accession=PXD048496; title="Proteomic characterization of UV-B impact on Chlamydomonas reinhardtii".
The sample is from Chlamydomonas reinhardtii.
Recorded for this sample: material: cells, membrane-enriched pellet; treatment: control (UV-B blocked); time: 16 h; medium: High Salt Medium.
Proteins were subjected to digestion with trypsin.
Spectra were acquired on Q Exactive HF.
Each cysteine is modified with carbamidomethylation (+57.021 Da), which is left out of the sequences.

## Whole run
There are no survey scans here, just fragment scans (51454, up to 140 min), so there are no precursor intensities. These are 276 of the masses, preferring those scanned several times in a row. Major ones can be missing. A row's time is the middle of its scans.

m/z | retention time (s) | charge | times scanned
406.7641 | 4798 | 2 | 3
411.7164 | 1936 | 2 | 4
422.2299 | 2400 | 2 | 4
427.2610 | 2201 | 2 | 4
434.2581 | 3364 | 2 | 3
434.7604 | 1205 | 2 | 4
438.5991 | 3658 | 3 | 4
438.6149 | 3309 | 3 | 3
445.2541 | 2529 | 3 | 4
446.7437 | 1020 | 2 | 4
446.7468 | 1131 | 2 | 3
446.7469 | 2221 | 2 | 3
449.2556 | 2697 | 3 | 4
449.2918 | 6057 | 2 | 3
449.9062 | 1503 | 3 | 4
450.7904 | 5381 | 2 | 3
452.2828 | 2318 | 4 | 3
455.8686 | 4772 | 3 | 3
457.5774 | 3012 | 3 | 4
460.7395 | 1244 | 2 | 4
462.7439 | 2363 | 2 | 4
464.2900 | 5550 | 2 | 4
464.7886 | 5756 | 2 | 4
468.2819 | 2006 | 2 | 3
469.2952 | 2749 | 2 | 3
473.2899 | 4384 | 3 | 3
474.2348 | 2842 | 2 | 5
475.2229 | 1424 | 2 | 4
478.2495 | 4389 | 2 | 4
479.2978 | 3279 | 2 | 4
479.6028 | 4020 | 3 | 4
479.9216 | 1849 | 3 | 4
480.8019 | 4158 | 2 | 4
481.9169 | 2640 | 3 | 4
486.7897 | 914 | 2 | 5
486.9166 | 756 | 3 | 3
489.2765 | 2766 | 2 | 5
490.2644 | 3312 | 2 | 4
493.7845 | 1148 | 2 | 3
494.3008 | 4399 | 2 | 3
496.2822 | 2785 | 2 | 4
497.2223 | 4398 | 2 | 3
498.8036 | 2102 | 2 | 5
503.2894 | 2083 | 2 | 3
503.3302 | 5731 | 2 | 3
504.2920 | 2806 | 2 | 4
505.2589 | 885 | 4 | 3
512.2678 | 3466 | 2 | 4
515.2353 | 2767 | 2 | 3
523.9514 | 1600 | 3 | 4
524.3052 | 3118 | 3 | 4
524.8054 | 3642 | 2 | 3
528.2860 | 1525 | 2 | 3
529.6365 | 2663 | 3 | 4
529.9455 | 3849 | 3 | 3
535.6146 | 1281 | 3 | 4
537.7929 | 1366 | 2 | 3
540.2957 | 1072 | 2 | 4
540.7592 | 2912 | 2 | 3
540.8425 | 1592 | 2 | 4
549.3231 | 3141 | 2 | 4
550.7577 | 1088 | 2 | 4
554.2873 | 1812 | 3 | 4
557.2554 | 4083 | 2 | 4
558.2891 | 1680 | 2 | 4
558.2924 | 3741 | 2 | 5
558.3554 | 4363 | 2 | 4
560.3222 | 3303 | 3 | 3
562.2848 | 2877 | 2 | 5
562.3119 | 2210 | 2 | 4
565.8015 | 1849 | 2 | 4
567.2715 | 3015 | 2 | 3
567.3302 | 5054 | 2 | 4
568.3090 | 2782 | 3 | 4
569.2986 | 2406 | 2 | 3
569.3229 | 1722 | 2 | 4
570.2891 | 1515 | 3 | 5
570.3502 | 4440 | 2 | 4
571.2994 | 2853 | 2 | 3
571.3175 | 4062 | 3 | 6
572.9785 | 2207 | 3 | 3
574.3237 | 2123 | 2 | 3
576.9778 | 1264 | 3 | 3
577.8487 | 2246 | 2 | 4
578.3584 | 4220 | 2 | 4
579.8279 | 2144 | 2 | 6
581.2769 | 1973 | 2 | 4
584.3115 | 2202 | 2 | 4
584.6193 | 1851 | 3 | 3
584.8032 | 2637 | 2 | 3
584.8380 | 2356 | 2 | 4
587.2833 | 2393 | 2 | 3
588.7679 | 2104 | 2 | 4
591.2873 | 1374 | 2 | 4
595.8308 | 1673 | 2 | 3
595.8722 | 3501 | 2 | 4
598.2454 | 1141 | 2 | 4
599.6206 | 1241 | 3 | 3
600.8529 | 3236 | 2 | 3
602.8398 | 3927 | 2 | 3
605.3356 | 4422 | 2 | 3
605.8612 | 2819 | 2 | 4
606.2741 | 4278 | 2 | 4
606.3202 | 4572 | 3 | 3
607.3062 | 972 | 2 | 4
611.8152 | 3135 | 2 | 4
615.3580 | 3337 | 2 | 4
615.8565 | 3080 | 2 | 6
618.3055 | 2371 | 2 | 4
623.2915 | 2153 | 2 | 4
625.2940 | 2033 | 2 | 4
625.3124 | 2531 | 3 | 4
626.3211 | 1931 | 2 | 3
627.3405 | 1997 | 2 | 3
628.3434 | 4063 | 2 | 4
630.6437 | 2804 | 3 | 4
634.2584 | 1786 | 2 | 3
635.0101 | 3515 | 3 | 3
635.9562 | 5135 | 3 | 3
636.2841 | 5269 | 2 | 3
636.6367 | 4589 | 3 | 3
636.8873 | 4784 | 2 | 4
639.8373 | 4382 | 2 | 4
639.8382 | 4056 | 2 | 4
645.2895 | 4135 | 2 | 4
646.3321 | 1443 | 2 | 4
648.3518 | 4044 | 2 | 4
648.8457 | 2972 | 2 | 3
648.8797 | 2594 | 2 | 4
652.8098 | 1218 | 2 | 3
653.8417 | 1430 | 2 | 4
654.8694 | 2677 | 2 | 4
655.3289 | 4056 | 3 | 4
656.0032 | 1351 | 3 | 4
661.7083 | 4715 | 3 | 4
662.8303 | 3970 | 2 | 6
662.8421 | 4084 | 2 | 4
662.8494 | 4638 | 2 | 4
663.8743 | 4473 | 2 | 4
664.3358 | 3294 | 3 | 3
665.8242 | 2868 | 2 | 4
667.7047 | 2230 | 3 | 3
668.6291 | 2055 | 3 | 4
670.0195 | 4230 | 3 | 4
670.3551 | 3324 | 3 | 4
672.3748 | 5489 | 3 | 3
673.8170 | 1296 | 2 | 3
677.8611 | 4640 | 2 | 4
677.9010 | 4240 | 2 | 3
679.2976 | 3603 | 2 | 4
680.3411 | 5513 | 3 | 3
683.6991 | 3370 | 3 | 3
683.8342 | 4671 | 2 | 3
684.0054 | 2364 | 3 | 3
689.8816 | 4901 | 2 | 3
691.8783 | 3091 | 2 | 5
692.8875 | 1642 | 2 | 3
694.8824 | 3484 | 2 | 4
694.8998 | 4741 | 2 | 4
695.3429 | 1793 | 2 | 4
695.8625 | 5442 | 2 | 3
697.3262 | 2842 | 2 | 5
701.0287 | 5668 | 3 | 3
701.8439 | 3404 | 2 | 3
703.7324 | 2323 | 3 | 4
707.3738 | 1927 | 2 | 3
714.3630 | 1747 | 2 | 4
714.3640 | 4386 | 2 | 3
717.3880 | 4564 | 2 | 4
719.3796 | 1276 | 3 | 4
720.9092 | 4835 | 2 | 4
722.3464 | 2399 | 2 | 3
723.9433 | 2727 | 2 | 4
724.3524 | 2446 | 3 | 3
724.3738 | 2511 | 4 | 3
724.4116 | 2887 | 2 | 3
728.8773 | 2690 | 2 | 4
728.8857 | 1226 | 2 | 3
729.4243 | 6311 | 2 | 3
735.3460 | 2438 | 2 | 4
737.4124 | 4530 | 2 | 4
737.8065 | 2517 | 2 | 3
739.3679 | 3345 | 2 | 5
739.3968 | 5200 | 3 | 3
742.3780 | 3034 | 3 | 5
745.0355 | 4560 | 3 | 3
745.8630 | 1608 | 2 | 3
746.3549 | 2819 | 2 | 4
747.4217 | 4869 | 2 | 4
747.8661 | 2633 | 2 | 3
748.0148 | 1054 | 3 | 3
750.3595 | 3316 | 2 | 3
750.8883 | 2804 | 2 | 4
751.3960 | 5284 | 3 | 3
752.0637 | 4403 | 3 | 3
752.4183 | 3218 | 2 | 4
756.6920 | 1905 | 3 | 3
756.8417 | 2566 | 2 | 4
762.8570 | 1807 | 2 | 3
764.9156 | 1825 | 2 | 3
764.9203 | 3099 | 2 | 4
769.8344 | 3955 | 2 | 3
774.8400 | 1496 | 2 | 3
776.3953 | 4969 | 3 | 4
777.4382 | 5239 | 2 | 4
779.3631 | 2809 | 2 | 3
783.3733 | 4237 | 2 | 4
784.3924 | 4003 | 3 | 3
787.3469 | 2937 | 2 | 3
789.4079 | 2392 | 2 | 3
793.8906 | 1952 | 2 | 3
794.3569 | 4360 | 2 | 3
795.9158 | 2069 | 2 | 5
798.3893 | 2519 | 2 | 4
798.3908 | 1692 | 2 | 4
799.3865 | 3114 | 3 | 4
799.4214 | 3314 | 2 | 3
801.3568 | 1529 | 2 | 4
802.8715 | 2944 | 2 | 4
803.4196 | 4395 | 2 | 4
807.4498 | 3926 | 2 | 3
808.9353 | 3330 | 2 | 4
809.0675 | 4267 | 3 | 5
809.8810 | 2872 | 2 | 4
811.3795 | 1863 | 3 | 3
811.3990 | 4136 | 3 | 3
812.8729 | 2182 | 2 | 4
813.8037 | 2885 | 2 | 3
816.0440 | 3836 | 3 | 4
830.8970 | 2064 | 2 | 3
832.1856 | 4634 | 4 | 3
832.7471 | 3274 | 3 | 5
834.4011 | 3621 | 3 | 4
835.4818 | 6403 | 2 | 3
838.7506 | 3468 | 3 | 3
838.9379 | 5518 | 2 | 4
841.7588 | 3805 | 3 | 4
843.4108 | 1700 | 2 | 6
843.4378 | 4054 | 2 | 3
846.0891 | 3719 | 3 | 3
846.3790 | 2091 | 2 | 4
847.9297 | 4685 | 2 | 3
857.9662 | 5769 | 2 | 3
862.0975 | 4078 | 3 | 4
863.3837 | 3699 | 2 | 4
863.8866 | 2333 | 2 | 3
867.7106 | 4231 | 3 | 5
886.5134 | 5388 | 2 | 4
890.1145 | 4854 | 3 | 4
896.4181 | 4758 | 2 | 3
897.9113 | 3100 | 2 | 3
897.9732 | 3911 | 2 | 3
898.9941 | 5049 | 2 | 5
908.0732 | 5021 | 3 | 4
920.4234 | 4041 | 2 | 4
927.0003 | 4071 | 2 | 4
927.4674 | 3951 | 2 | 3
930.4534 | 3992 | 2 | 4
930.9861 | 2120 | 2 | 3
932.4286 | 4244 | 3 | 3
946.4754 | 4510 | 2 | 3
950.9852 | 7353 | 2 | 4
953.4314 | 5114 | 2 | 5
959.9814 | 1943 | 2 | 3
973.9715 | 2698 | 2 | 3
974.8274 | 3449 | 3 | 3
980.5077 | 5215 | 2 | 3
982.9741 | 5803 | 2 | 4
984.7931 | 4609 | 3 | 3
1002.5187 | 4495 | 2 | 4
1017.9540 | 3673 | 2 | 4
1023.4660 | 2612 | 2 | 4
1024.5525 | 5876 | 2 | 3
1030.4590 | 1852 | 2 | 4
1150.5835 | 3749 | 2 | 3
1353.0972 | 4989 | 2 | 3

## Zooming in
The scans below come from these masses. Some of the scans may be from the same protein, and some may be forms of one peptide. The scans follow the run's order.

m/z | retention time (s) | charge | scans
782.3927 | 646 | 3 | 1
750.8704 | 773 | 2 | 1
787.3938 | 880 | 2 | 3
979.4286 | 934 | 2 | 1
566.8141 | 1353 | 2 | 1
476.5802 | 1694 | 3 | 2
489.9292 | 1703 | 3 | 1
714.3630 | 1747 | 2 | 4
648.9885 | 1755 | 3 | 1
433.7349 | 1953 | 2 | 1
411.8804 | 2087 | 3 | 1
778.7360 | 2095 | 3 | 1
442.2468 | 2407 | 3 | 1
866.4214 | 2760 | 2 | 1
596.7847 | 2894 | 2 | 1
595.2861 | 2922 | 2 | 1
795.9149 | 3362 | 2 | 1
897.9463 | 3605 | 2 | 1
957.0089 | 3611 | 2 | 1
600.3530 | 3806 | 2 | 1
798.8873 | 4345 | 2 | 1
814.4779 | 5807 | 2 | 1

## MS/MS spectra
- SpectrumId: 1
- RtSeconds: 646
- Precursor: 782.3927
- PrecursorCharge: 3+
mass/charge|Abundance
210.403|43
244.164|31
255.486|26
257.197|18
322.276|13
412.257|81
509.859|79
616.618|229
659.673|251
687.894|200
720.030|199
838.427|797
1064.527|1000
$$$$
Candidate peptides:
* AKQAAEPKEEAQPEPEEAPAPK (prob. 60%)
* anything else (prob. 40%)
Ions assigned: 244.16 = y2+, 412.26 = y4+, 838.43 = y8+, 1064.53 = y10+

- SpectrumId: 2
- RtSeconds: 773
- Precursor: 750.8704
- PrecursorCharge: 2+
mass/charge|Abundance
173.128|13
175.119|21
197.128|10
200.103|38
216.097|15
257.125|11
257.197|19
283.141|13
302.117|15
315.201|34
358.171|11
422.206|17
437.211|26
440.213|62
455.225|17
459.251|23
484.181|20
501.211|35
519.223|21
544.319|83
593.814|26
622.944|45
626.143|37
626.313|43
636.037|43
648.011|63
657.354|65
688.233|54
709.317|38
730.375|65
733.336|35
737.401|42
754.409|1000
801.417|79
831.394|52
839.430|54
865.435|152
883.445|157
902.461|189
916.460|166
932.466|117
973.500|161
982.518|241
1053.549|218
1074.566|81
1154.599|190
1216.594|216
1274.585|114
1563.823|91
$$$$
Candidate peptides:
* GAAM(ox)TAVEPPTGSPAK (prob. 99%)
Ions assigned: 200.10 = b3+, 283.14 = b4-CH4SO+, 315.20 = y3+, 440.21 = int PPTGS, 455.23 = b6-CH4SO+, 459.25 = y5+, 501.21 = b6-H2O+, 519.22 = b6+, 657.35 = y7+, 754.41 = y8+, 865.44 = y9-H2O+, 883.45 = y9+, 982.52 = y10+, 1053.55 = y11+, 1154.60 = y12+

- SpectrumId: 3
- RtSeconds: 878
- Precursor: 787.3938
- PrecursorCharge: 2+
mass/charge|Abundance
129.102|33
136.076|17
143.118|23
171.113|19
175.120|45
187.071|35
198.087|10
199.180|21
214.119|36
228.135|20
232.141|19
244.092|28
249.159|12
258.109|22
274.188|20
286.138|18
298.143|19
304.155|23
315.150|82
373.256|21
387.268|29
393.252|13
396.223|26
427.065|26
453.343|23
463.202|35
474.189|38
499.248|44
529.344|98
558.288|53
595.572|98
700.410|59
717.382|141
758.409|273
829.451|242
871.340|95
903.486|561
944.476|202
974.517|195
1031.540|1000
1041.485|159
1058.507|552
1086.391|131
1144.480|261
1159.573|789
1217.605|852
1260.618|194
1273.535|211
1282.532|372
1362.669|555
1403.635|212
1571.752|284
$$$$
Candidate peptides:
* AVGEGEGASVNTEVVR (prob. 99%)
Ions assigned: 143.12 = a2+, 171.11 = b2+, 175.12 = y1+, 228.14 = b3+, 244.09 = int GEG, 258.11 = int EGA, 274.19 = y2+, 286.14 = int VGE, 373.26 = y3+, 717.38 = y6+, 903.49 = y8+, 974.52 = y9+, 1031.54 = y10+, 1217.61 = y12+

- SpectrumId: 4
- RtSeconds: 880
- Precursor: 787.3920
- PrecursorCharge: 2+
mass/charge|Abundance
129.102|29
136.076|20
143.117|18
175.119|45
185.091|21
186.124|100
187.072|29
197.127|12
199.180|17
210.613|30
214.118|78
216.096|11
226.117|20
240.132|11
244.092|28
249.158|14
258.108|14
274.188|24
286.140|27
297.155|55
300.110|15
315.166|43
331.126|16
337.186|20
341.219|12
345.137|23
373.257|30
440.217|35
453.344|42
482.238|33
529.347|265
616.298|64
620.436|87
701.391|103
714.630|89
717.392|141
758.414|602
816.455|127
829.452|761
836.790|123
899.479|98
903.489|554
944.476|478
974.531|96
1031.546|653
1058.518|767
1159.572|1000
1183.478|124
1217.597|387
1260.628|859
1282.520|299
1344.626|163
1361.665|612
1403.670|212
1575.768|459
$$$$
The same precursor as scan 3 and at about the same time. Shared peaks include that scan's y1+, y2+, y3+, y6+, y8+, y9+, y10+ and y12+.
Candidate peptides:
* AVGEGEGASVNTEVVR (prob. 99%)
Ions assigned: 143.12 = a2+, 175.12 = y1+, 216.10 = int GAS, 244.09 = int GEG, 258.11 = int EGA, 274.19 = y2+, 286.14 = int VGE, 297.16 = int VNT-H2O, 315.17 = int VNT, 373.26 = y3+, 717.39 = y6+, 816.46 = y7+, 903.49 = y8+, 974.53 = y9+, 1031.55 = y10+, 1217.60 = y12+, 1403.67 = y14+

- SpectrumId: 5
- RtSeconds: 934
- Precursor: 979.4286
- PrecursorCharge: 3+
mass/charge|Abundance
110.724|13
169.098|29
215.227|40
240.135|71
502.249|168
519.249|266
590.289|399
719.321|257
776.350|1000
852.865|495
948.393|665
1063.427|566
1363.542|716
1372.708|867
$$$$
Candidate peptides:
* VDVSTVQDSETAPAATGNEDGDGEAGGTER at M+1 (prob. 90%)
Ions assigned: 169.10 = int AP, 240.14 = int APA, 502.25 = b5+, 519.25 = y5+, 590.29 = y6+, 719.32 = y7+, 776.35 = y8+, 948.39 = y10+, 1063.43 = y11+, 1363.54 = y14+

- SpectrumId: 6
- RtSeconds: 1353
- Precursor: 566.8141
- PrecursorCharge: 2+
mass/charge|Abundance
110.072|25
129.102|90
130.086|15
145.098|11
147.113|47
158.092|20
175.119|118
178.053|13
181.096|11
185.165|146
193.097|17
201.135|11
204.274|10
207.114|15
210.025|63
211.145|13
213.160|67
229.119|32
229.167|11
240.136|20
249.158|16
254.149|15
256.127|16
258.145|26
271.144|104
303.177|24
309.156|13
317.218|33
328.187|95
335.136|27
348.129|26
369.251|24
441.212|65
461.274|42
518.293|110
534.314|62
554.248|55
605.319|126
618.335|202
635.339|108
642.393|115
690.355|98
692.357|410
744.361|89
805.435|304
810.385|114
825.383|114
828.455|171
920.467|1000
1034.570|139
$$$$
Candidate peptides:
* VLDLSSGGSGLK (prob. 99%)
Ions assigned: 129.10 = y1-H2O+, 130.09 = y1-NH3+, 147.11 = y1+, 185.17 = a2+, 213.16 = b2+, 229.12 = int LD, 240.14 = int SGL-H2O, 258.15 = int SGL, 317.22 = y3+, 328.19 = b3+, 461.27 = y5+, 518.29 = y6+, 605.32 = y7+, 692.36 = y8+, 805.44 = y9+, 920.47 = y10+

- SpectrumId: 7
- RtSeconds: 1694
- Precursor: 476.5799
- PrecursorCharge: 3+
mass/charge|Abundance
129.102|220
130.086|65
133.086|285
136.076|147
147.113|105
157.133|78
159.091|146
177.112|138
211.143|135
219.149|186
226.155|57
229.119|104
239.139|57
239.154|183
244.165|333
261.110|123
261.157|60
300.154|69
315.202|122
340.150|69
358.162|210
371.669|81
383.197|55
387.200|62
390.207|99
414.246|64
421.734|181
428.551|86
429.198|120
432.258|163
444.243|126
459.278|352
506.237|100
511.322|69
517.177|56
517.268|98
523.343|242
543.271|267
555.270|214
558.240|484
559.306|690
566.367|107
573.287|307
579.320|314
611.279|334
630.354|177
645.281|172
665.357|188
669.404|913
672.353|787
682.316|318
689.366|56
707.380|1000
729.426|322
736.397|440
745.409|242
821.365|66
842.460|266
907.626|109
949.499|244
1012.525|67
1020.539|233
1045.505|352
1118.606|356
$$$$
Candidate peptides:
* AEVEEVVVEEAPK (prob. 99%)
Ions assigned: 129.10 = y1-H2O+, 130.09 = y1-NH3+, 147.11 = y1+, 226.16 = y2-H2O+, 244.17 = y2+, 300.15 = b3+, 315.20 = y3+, 429.20 = b4+, 444.24 = y4+, 558.24 = b5+, 573.29 = y5+, 672.35 = y6+

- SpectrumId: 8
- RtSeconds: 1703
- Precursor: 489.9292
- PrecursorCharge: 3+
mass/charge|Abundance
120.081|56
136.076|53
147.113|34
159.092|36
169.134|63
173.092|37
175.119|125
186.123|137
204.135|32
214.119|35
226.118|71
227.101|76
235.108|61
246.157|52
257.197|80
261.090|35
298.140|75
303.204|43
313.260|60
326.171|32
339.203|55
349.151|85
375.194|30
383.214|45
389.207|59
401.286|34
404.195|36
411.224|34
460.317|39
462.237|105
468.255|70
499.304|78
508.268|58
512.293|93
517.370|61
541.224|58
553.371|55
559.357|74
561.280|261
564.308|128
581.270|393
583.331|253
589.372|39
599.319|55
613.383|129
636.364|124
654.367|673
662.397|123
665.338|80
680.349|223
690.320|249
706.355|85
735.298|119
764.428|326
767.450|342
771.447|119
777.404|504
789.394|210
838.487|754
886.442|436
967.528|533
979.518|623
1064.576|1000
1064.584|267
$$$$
Candidate peptides:
* NKPQLPVEWEAR at M+1 (prob. 99%)
Ions assigned: 159.09 = immonium W, 175.12 = y1+, 226.12 = b2-NH3+, 246.16 = y2+, 375.19 = y3+, 468.26 = b4+, 561.28 = y4+, 564.31 = b5-NH3+, 690.32 = y5+, 789.39 = y6+, 886.44 = y7+

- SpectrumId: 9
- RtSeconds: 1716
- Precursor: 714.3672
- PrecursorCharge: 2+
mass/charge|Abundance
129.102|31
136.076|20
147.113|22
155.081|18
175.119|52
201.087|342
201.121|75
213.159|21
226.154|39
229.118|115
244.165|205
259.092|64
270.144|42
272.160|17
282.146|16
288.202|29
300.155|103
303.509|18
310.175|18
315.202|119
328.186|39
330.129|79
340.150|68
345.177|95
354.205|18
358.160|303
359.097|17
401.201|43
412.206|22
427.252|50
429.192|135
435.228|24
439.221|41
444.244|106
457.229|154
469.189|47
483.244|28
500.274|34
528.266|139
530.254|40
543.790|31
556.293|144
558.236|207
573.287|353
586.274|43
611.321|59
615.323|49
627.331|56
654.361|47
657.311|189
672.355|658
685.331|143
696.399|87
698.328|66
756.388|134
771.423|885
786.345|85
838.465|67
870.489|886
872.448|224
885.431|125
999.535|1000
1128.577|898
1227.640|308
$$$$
Same neutral mass as scan 7, in a different charge state and at about the same time. Shared peaks include scan 7's b3+, b5+, y1+, y2+, y3+, y4+, y5+ and y6+.
Candidate peptides:
* AEVEEVVVEEAPK (prob. 99%)
Ions assigned: 129.10 = y1-H2O+, 147.11 = y1+, 201.09 = b2+, 201.12 = int EV-CO, 226.15 = y2-H2O+, 229.12 = int EV, 244.17 = y2+, 259.09 = int EE, 272.16 = a3+, 282.15 = b3-H2O+, 300.16 = b3+, 310.18 = int EVV-H2O, 315.20 = y3+, 328.19 = int EVV, 330.13 = int EEA, 340.15 = int EVE-H2O, 358.16 = int EVE, 427.25 = int EVVV, 444.24 = y4+, 457.23 = int VEEV, 500.27 = y9++, 558.24 = b5+, 573.29 = y5+, 657.31 = b6+, 672.36 = y6+, 771.42 = y7+, 870.49 = y8+, 999.54 = y9+, 1128.58 = y10+, 1227.64 = y11+

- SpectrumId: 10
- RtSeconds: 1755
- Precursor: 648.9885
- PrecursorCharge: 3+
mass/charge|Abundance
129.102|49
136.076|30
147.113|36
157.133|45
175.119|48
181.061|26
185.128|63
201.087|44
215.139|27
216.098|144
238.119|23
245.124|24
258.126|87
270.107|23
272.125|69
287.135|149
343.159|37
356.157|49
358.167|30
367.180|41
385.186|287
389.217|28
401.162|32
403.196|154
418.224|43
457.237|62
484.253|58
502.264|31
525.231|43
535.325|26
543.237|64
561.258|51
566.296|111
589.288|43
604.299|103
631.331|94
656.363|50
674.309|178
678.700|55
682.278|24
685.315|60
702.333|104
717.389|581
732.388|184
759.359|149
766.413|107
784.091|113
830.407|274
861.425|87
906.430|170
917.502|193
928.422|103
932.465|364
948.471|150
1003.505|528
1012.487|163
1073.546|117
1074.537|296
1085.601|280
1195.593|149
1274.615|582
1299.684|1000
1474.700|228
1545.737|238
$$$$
Candidate peptides:
* SQALAAEAEAAAEKGEAAEK (prob. 99%)
Ions assigned: 129.10 = y1-H2O+, 147.11 = y1+, 216.10 = b2+, 270.11 = b3-NH3+, 272.13 = int AAE, 287.14 = b3+, 343.16 = int AAEA, 418.22 = y4+, 502.26 = y10++, 604.30 = y6+, 702.33 = y14++, 732.39 = y7+, 861.43 = y8+, 932.47 = y9+, 1003.51 = y10+, 1074.54 = y11+, 1274.62 = y13+, 1474.70 = y15+, 1545.74 = y16+

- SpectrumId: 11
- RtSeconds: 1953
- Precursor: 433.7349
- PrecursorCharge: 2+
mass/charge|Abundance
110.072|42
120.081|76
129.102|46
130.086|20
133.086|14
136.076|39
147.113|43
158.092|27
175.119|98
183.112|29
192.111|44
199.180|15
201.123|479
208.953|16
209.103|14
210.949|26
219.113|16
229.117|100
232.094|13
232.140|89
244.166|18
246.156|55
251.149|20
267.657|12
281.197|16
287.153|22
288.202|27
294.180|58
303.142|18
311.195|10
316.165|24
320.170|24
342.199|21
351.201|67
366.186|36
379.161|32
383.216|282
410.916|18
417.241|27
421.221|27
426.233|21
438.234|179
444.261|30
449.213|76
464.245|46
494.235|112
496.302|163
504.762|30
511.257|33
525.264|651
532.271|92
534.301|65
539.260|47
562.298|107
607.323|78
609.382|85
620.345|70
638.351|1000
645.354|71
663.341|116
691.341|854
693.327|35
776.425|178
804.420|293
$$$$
Candidate peptides:
* DLLSSGFK (prob. 99%)
Ions assigned: 120.08 = immonium F, 129.10 = y1-H2O+, 130.09 = y1-NH3+, 147.11 = y1+, 201.12 = a2+, 229.12 = b2+, 232.09 = int SSG, 294.18 = y2+, 342.20 = b3+, 351.20 = y3+, 379.16 = int SSGF, 438.23 = y4+, 525.26 = y5+, 638.35 = y6+
Probably co-isolated: YRELELIHAR (3+, m/z 433.91): 175.12 = y1+, 246.16 = y2+, 320.17 = b2+, 383.22 = y3+, 449.21 = b3+, 562.30 = b4+, 609.38 = y5+, 691.34 = b5+, 804.42 = b6+

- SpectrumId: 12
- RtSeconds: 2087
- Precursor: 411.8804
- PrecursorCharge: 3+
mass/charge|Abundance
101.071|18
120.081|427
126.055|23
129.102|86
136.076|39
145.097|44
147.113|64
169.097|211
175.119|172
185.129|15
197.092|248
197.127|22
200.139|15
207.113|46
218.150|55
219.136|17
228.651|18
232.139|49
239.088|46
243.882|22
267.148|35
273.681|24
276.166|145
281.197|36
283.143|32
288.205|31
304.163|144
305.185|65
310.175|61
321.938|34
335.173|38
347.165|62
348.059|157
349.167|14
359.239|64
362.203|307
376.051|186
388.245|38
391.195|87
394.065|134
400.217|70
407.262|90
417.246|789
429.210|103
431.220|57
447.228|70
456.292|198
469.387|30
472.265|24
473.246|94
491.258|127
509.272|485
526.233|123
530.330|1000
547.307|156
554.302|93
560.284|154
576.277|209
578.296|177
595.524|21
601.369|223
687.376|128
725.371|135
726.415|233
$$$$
Candidate peptides:
* KGTGFSFFGTGK (prob. 99%)
Ions assigned: 120.08 = immonium F, 129.10 = y1-H2O+, 147.11 = y1+, 169.10 = b2-NH3+, 305.19 = y3+, 362.20 = y4+, 473.25 = b5-H2O+, 491.26 = b5+, 509.27 = y5+, 560.28 = b6-H2O+, 578.30 = b6+, 725.37 = b7+

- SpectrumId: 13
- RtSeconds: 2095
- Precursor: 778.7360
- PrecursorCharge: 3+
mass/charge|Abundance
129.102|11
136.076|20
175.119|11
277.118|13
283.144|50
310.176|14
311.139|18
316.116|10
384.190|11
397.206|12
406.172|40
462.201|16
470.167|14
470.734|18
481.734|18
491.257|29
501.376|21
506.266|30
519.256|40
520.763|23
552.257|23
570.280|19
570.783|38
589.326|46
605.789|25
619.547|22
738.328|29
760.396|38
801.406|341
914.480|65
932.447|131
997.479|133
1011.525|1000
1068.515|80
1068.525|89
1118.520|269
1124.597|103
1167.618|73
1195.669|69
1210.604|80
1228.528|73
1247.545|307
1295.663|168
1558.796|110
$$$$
Candidate peptides:
* ASTGRPGAGGGAGAAALPSNYIVYR (prob. 90%)
Ions assigned: 136.08 = immonium Y, 175.12 = y1+, 462.20 = int PSNY, 470.73 = b12++, 506.27 = y8++, 570.28 = b15++, 589.33 = y10-H2O++, 914.48 = y7+, 997.48 = b13+, 1011.53 = y8+, 1068.52 = b14+, 1124.60 = y9+, 1210.60 = b16+

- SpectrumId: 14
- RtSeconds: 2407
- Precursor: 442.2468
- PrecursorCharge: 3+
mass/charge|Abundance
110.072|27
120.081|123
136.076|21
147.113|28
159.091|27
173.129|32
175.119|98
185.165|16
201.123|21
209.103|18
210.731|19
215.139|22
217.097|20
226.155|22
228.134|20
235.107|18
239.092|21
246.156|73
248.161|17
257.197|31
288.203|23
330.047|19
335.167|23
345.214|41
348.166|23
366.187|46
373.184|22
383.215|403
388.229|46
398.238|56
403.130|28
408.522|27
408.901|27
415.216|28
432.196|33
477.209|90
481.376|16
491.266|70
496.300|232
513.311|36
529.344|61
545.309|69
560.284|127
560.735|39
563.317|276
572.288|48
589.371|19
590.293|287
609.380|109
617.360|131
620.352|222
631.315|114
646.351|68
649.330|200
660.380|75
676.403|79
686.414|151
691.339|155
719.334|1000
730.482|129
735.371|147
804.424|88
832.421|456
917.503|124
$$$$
Candidate peptides:
* KGTGFSALFATPK (prob. 90%)
Ions assigned: 120.08 = immonium F, 147.11 = y1+, 226.16 = y2-H2O+, 345.21 = y3+, 398.24 = y4-H2O+, 491.27 = b5+, 545.31 = y5-H2O+, 560.28 = b6-H2O+, 563.32 = y5+, 631.32 = b7-H2O+, 649.33 = b7+, 676.40 = y6+

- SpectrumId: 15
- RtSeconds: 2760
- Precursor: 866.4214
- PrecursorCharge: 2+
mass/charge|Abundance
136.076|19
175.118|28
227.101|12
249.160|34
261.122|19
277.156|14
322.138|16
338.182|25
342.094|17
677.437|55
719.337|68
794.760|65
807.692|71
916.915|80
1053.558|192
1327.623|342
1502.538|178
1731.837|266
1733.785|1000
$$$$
Candidate peptides:
* YLQNCSSSDLLLYR (prob. 90%)
Ions assigned: 136.08 = immonium Y, 175.12 = y1+, 249.16 = a2+, 277.16 = b2+, 338.18 = y2+, 677.44 = y5+, 719.34 = y12-H2O++, 1053.56 = y9+, 1327.62 = y11+, 1731.84 = parent+

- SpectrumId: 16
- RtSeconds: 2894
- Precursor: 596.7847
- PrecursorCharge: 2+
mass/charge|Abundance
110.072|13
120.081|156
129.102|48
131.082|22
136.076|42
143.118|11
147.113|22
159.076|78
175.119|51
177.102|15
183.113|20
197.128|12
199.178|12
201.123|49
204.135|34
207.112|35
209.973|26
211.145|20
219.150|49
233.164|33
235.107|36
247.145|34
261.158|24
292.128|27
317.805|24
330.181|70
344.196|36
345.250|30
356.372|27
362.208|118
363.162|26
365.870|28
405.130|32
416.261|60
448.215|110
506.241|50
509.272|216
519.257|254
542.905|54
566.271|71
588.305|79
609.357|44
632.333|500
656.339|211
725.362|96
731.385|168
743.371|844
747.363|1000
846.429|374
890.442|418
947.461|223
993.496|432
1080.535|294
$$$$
Candidate peptides:
* TGSGFSFFGTGK (prob. 99%)
Ions assigned: 120.08 = immonium F, 129.10 = y1-H2O+, 131.08 = a2+, 147.11 = y1+, 159.08 = b2+, 204.14 = y2+, 292.13 = int SGF, 344.20 = y4-H2O+, 362.21 = y4+, 509.27 = y5+, 656.34 = y6+, 725.36 = y7-H2O+, 743.37 = y7+, 890.44 = y8+, 947.46 = y9+
Probably co-isolated: LSFVDLAGSER (2+, m/z 597.31): 175.12 = y1+, 201.12 = b2+, 448.22 = y4+, 632.33 = y6+, 747.36 = y7+, 846.43 = y8+, 993.50 = y9+, 1080.54 = y10+

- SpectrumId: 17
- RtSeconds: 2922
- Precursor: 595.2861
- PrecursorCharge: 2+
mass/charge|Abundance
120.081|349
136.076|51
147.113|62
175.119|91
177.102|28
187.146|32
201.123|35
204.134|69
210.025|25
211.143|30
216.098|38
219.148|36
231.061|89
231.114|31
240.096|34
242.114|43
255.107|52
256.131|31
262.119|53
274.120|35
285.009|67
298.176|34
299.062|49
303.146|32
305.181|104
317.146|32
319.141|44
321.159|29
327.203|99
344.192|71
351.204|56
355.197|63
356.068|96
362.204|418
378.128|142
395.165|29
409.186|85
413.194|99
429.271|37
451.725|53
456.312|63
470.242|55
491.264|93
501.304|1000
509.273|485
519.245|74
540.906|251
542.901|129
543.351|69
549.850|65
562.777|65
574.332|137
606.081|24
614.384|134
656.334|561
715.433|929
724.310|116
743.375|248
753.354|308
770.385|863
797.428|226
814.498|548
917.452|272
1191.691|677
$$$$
Candidate peptides:
* AGSGFNFFGTGK (prob. 99%)
Ions assigned: 120.08 = immonium F, 147.11 = y1+, 204.13 = y2+, 216.10 = b3+, 255.11 = b4-H2O+, 305.18 = y3+, 319.14 = int GFN, 344.19 = y4-H2O+, 362.20 = y4+, 409.19 = int FNF, 491.26 = y5-H2O+, 509.27 = y5+, 656.33 = y6+, 753.35 = y7-NH3+, 770.39 = y7+, 917.45 = y8+

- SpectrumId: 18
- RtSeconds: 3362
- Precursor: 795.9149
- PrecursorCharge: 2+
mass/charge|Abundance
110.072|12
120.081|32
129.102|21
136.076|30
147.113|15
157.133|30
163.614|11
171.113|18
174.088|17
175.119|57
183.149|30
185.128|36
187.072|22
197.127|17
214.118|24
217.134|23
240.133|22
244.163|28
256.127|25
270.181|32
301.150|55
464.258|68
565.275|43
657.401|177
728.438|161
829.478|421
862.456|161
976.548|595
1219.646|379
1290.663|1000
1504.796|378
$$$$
Candidate peptides:
* NSVANEFTAGGAALLR (prob. 90%)
Ions assigned: 120.08 = immonium F, 157.13 = int AL-CO, 171.11 = int VA, 174.09 = a2+, 175.12 = y1+, 185.13 = int AL, 301.15 = b3+, 657.40 = y7+, 728.44 = y8+, 829.48 = y9+, 976.55 = y10+, 1219.65 = y12+, 1290.66 = y13+

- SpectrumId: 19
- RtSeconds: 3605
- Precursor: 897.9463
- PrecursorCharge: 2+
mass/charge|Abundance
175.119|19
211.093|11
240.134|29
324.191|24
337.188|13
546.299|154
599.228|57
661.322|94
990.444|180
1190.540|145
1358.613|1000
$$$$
Candidate peptides:
* (pyro)-QVLLPAAEDDVDGAATAR (prob. 90%)
Ions assigned: 175.12 = y1+, 240.13 = int PAA, 324.19 = b3+, 546.30 = y6+, 599.23 = int PAAEDD, 661.32 = y7+, 990.44 = y10+, 1190.54 = y12+, 1358.61 = y14+

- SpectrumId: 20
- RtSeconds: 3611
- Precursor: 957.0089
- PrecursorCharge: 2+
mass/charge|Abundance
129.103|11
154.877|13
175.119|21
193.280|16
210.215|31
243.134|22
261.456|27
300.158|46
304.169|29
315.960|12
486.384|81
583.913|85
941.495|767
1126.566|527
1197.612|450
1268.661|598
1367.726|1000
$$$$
Candidate peptides:
* LEGFVVAAGQPLGEQELR (prob. 90%)
Ions assigned: 175.12 = y1+, 243.13 = b2+, 300.16 = b3+, 941.50 = y8+, 1126.57 = y10+, 1197.61 = y11+, 1268.66 = y12+, 1367.73 = y13+

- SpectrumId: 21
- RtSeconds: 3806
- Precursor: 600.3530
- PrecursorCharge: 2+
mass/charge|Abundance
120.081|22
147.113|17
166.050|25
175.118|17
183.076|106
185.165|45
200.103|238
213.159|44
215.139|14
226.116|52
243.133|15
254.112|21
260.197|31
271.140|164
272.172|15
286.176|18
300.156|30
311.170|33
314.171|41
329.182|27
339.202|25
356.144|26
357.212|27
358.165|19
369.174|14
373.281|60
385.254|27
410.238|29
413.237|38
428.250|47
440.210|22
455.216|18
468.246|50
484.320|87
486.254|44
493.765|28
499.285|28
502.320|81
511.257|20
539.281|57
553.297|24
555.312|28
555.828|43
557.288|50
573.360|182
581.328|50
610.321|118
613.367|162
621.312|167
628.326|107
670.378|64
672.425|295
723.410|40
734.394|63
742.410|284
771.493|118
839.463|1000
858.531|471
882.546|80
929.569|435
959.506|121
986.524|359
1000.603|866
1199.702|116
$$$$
Candidate peptides:
* AQAASVVAELLK (prob. 99%)
Ions assigned: 147.11 = y1+, 183.08 = b2-NH3+, 200.10 = b2+, 215.14 = int EL-CO, 243.13 = int EL, 254.11 = b3-NH3+, 260.20 = y2+, 271.14 = b3+, 286.18 = int SVV, 300.16 = int VAE, 314.17 = int AEL, 329.18 = int AASV, 357.21 = int ASVV, 373.28 = y3+, 413.24 = int VAEL, 502.32 = y4+, 511.26 = b6-NH3+, 555.83 = y11-H2O++, 573.36 = y5+, 610.32 = b7-NH3+, 672.43 = y6+, 771.49 = y7+, 858.53 = y8+, 929.57 = y9+, 1000.60 = y10+, 1199.70 = parent+
Probably co-isolated: LVFPEEVLPR (2+, m/z 599.84): 175.12 = y1+, 213.16 = b2+, 272.17 = y2+, 385.25 = y3+, 484.32 = y4+, 613.37 = y5+, 742.41 = y6+, 839.46 = y7+, 986.52 = y8+

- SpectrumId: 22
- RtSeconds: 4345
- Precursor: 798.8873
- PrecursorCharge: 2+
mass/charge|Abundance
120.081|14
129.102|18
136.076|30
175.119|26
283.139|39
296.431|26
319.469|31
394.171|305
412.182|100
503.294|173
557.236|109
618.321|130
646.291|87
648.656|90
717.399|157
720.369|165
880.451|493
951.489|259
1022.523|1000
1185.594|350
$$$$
Candidate peptides:
* (pyro)-QGAATYAAYVDNLTR (prob. 99%)
Ions assigned: 136.08 = immonium Y, 175.12 = y1+, 394.17 = b5-H2O+, 412.18 = b5+, 503.29 = y4+, 557.24 = b6-H2O+, 618.32 = y5+, 646.29 = b7+, 717.40 = y6+, 880.45 = y7+, 951.49 = y8+, 1022.52 = y9+, 1185.59 = y10+

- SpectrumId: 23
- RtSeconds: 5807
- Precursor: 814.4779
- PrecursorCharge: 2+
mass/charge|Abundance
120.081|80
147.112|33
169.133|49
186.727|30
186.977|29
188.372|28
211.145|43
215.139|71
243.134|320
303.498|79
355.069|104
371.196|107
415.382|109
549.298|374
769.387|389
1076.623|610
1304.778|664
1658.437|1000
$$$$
Candidate peptides:
* IELPVPVYNPLVFK (prob. 60%)
* anything else (prob. 40%)
Ions assigned: 120.08 = immonium F, 147.11 = y1+, 215.14 = a2+, 243.13 = b2+, 1076.62 = y9+

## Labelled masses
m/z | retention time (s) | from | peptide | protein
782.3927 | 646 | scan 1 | AKQAAEPKEEAQPEPEEAPAPK (uncertain) | Uncharacterized protein (A0A2K3E0L8), if the peptide is right
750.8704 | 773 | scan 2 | GAAM(ox)TAVEPPTGSPAK | Flagellar associated protein (A0A2K3D764)
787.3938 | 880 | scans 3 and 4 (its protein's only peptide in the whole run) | AVGEGEGASVNTEVVR | Tr-type G domain-containing protein (A0A2K3E517) (rests on one peptide)
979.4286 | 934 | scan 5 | VDVSTVQDSETAPAATGNEDGDGEAGGTER at M+1 | DNA-directed RNA polymerase subunit (A0A2K3D4R2)
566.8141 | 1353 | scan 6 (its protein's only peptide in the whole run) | VLDLSSGGSGLK | Thioredoxin domain-containing protein (A0A2K3D0R0) (rests on one peptide)
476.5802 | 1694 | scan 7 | AEVEEVVVEEAPK | Uncharacterized protein (A0A2K3E0L8)
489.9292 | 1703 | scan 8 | NKPQLPVEWEAR at M+1 | tRNA ligase phosphodiesterase domain-containing protein (A0A2K3DLH3)
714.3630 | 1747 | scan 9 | AEVEEVVVEEAPK | Uncharacterized protein (A0A2K3E0L8)
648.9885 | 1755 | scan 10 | SQALAAEAEAAAEKGEAAEK | tRNA ligase phosphodiesterase domain-containing protein (A0A2K3DLH3)
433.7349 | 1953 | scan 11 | DLLSSGFK | Uncharacterized protein (A0A2K3E0L8)
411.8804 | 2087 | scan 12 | KGTGFSFFGTGK | Uncharacterized protein (A0A2K3E0L8)
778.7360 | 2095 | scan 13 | ASTGRPGAGGGAGAAALPSNYIVYR | DNA-directed RNA polymerase subunit (A0A2K3D4R2)
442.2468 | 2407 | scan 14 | KGTGFSALFATPK | Uncharacterized protein (A0A2K3E0L8)
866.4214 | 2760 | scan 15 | YLQNCSSSDLLLYR | tRNA ligase phosphodiesterase domain-containing protein (A0A2K3DLH3)
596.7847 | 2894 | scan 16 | TGSGFSFFGTGK | Uncharacterized protein (A0A2K3E0L8)
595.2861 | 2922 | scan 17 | AGSGFNFFGTGK | Uncharacterized protein (A0A2K3E0L8)
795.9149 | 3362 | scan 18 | NSVANEFTAGGAALLR | tRNA ligase phosphodiesterase domain-containing protein (A0A2K3DLH3)
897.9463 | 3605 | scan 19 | (pyro)-QVLLPAAEDDVDGAATAR | tRNA ligase phosphodiesterase domain-containing protein (A0A2K3DLH3)
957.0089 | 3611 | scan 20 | LEGFVVAAGQPLGEQELR | tRNA ligase phosphodiesterase domain-containing protein (A0A2K3DLH3)
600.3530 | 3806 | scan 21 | AQAASVVAELLK | Uncharacterized protein (A0A2K3E0L8)
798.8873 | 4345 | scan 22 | (pyro)-QGAATYAAYVDNLTR | tRNA ligase phosphodiesterase domain-containing protein (A0A2K3DLH3)
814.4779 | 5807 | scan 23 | IELPVPVYNPLVFK (uncertain) | DNA-directed RNA polymerase subunit (A0A2K3D4R2), if the peptide is right

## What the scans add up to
- Scans 5 and 13: 2 peptides of DNA-directed RNA polymerase subunit (CHLRE_12g529600v5, A0A2K3D4R2). These scans cover residues 687-711 and 1575-1604 of its 1909 residues. Scan 23 may belong here too.
- Scans 7, 9, 11, 12, 14, 16, 17 and 21: 7 peptides of Uncharacterized protein (CHLRE_02g081250v5, A0A2K3E0L8). These scans cover residues 99-106, 283-294, 429-453, 477-488, 509-520 and 597-609 of its 763 residues. Scan 1 may belong here too.
- Scans 8, 10, 15, 18, 19, 20 and 22: 7 peptides of tRNA ligase phosphodiesterase domain-containing protein (CHLRE_07g352800v5, A0A2K3DLH3). These scans cover residues 88-101, 186-201, 355-372, 404-423, 632-646, 834-851 and 1116-1127 of its 1396 residues.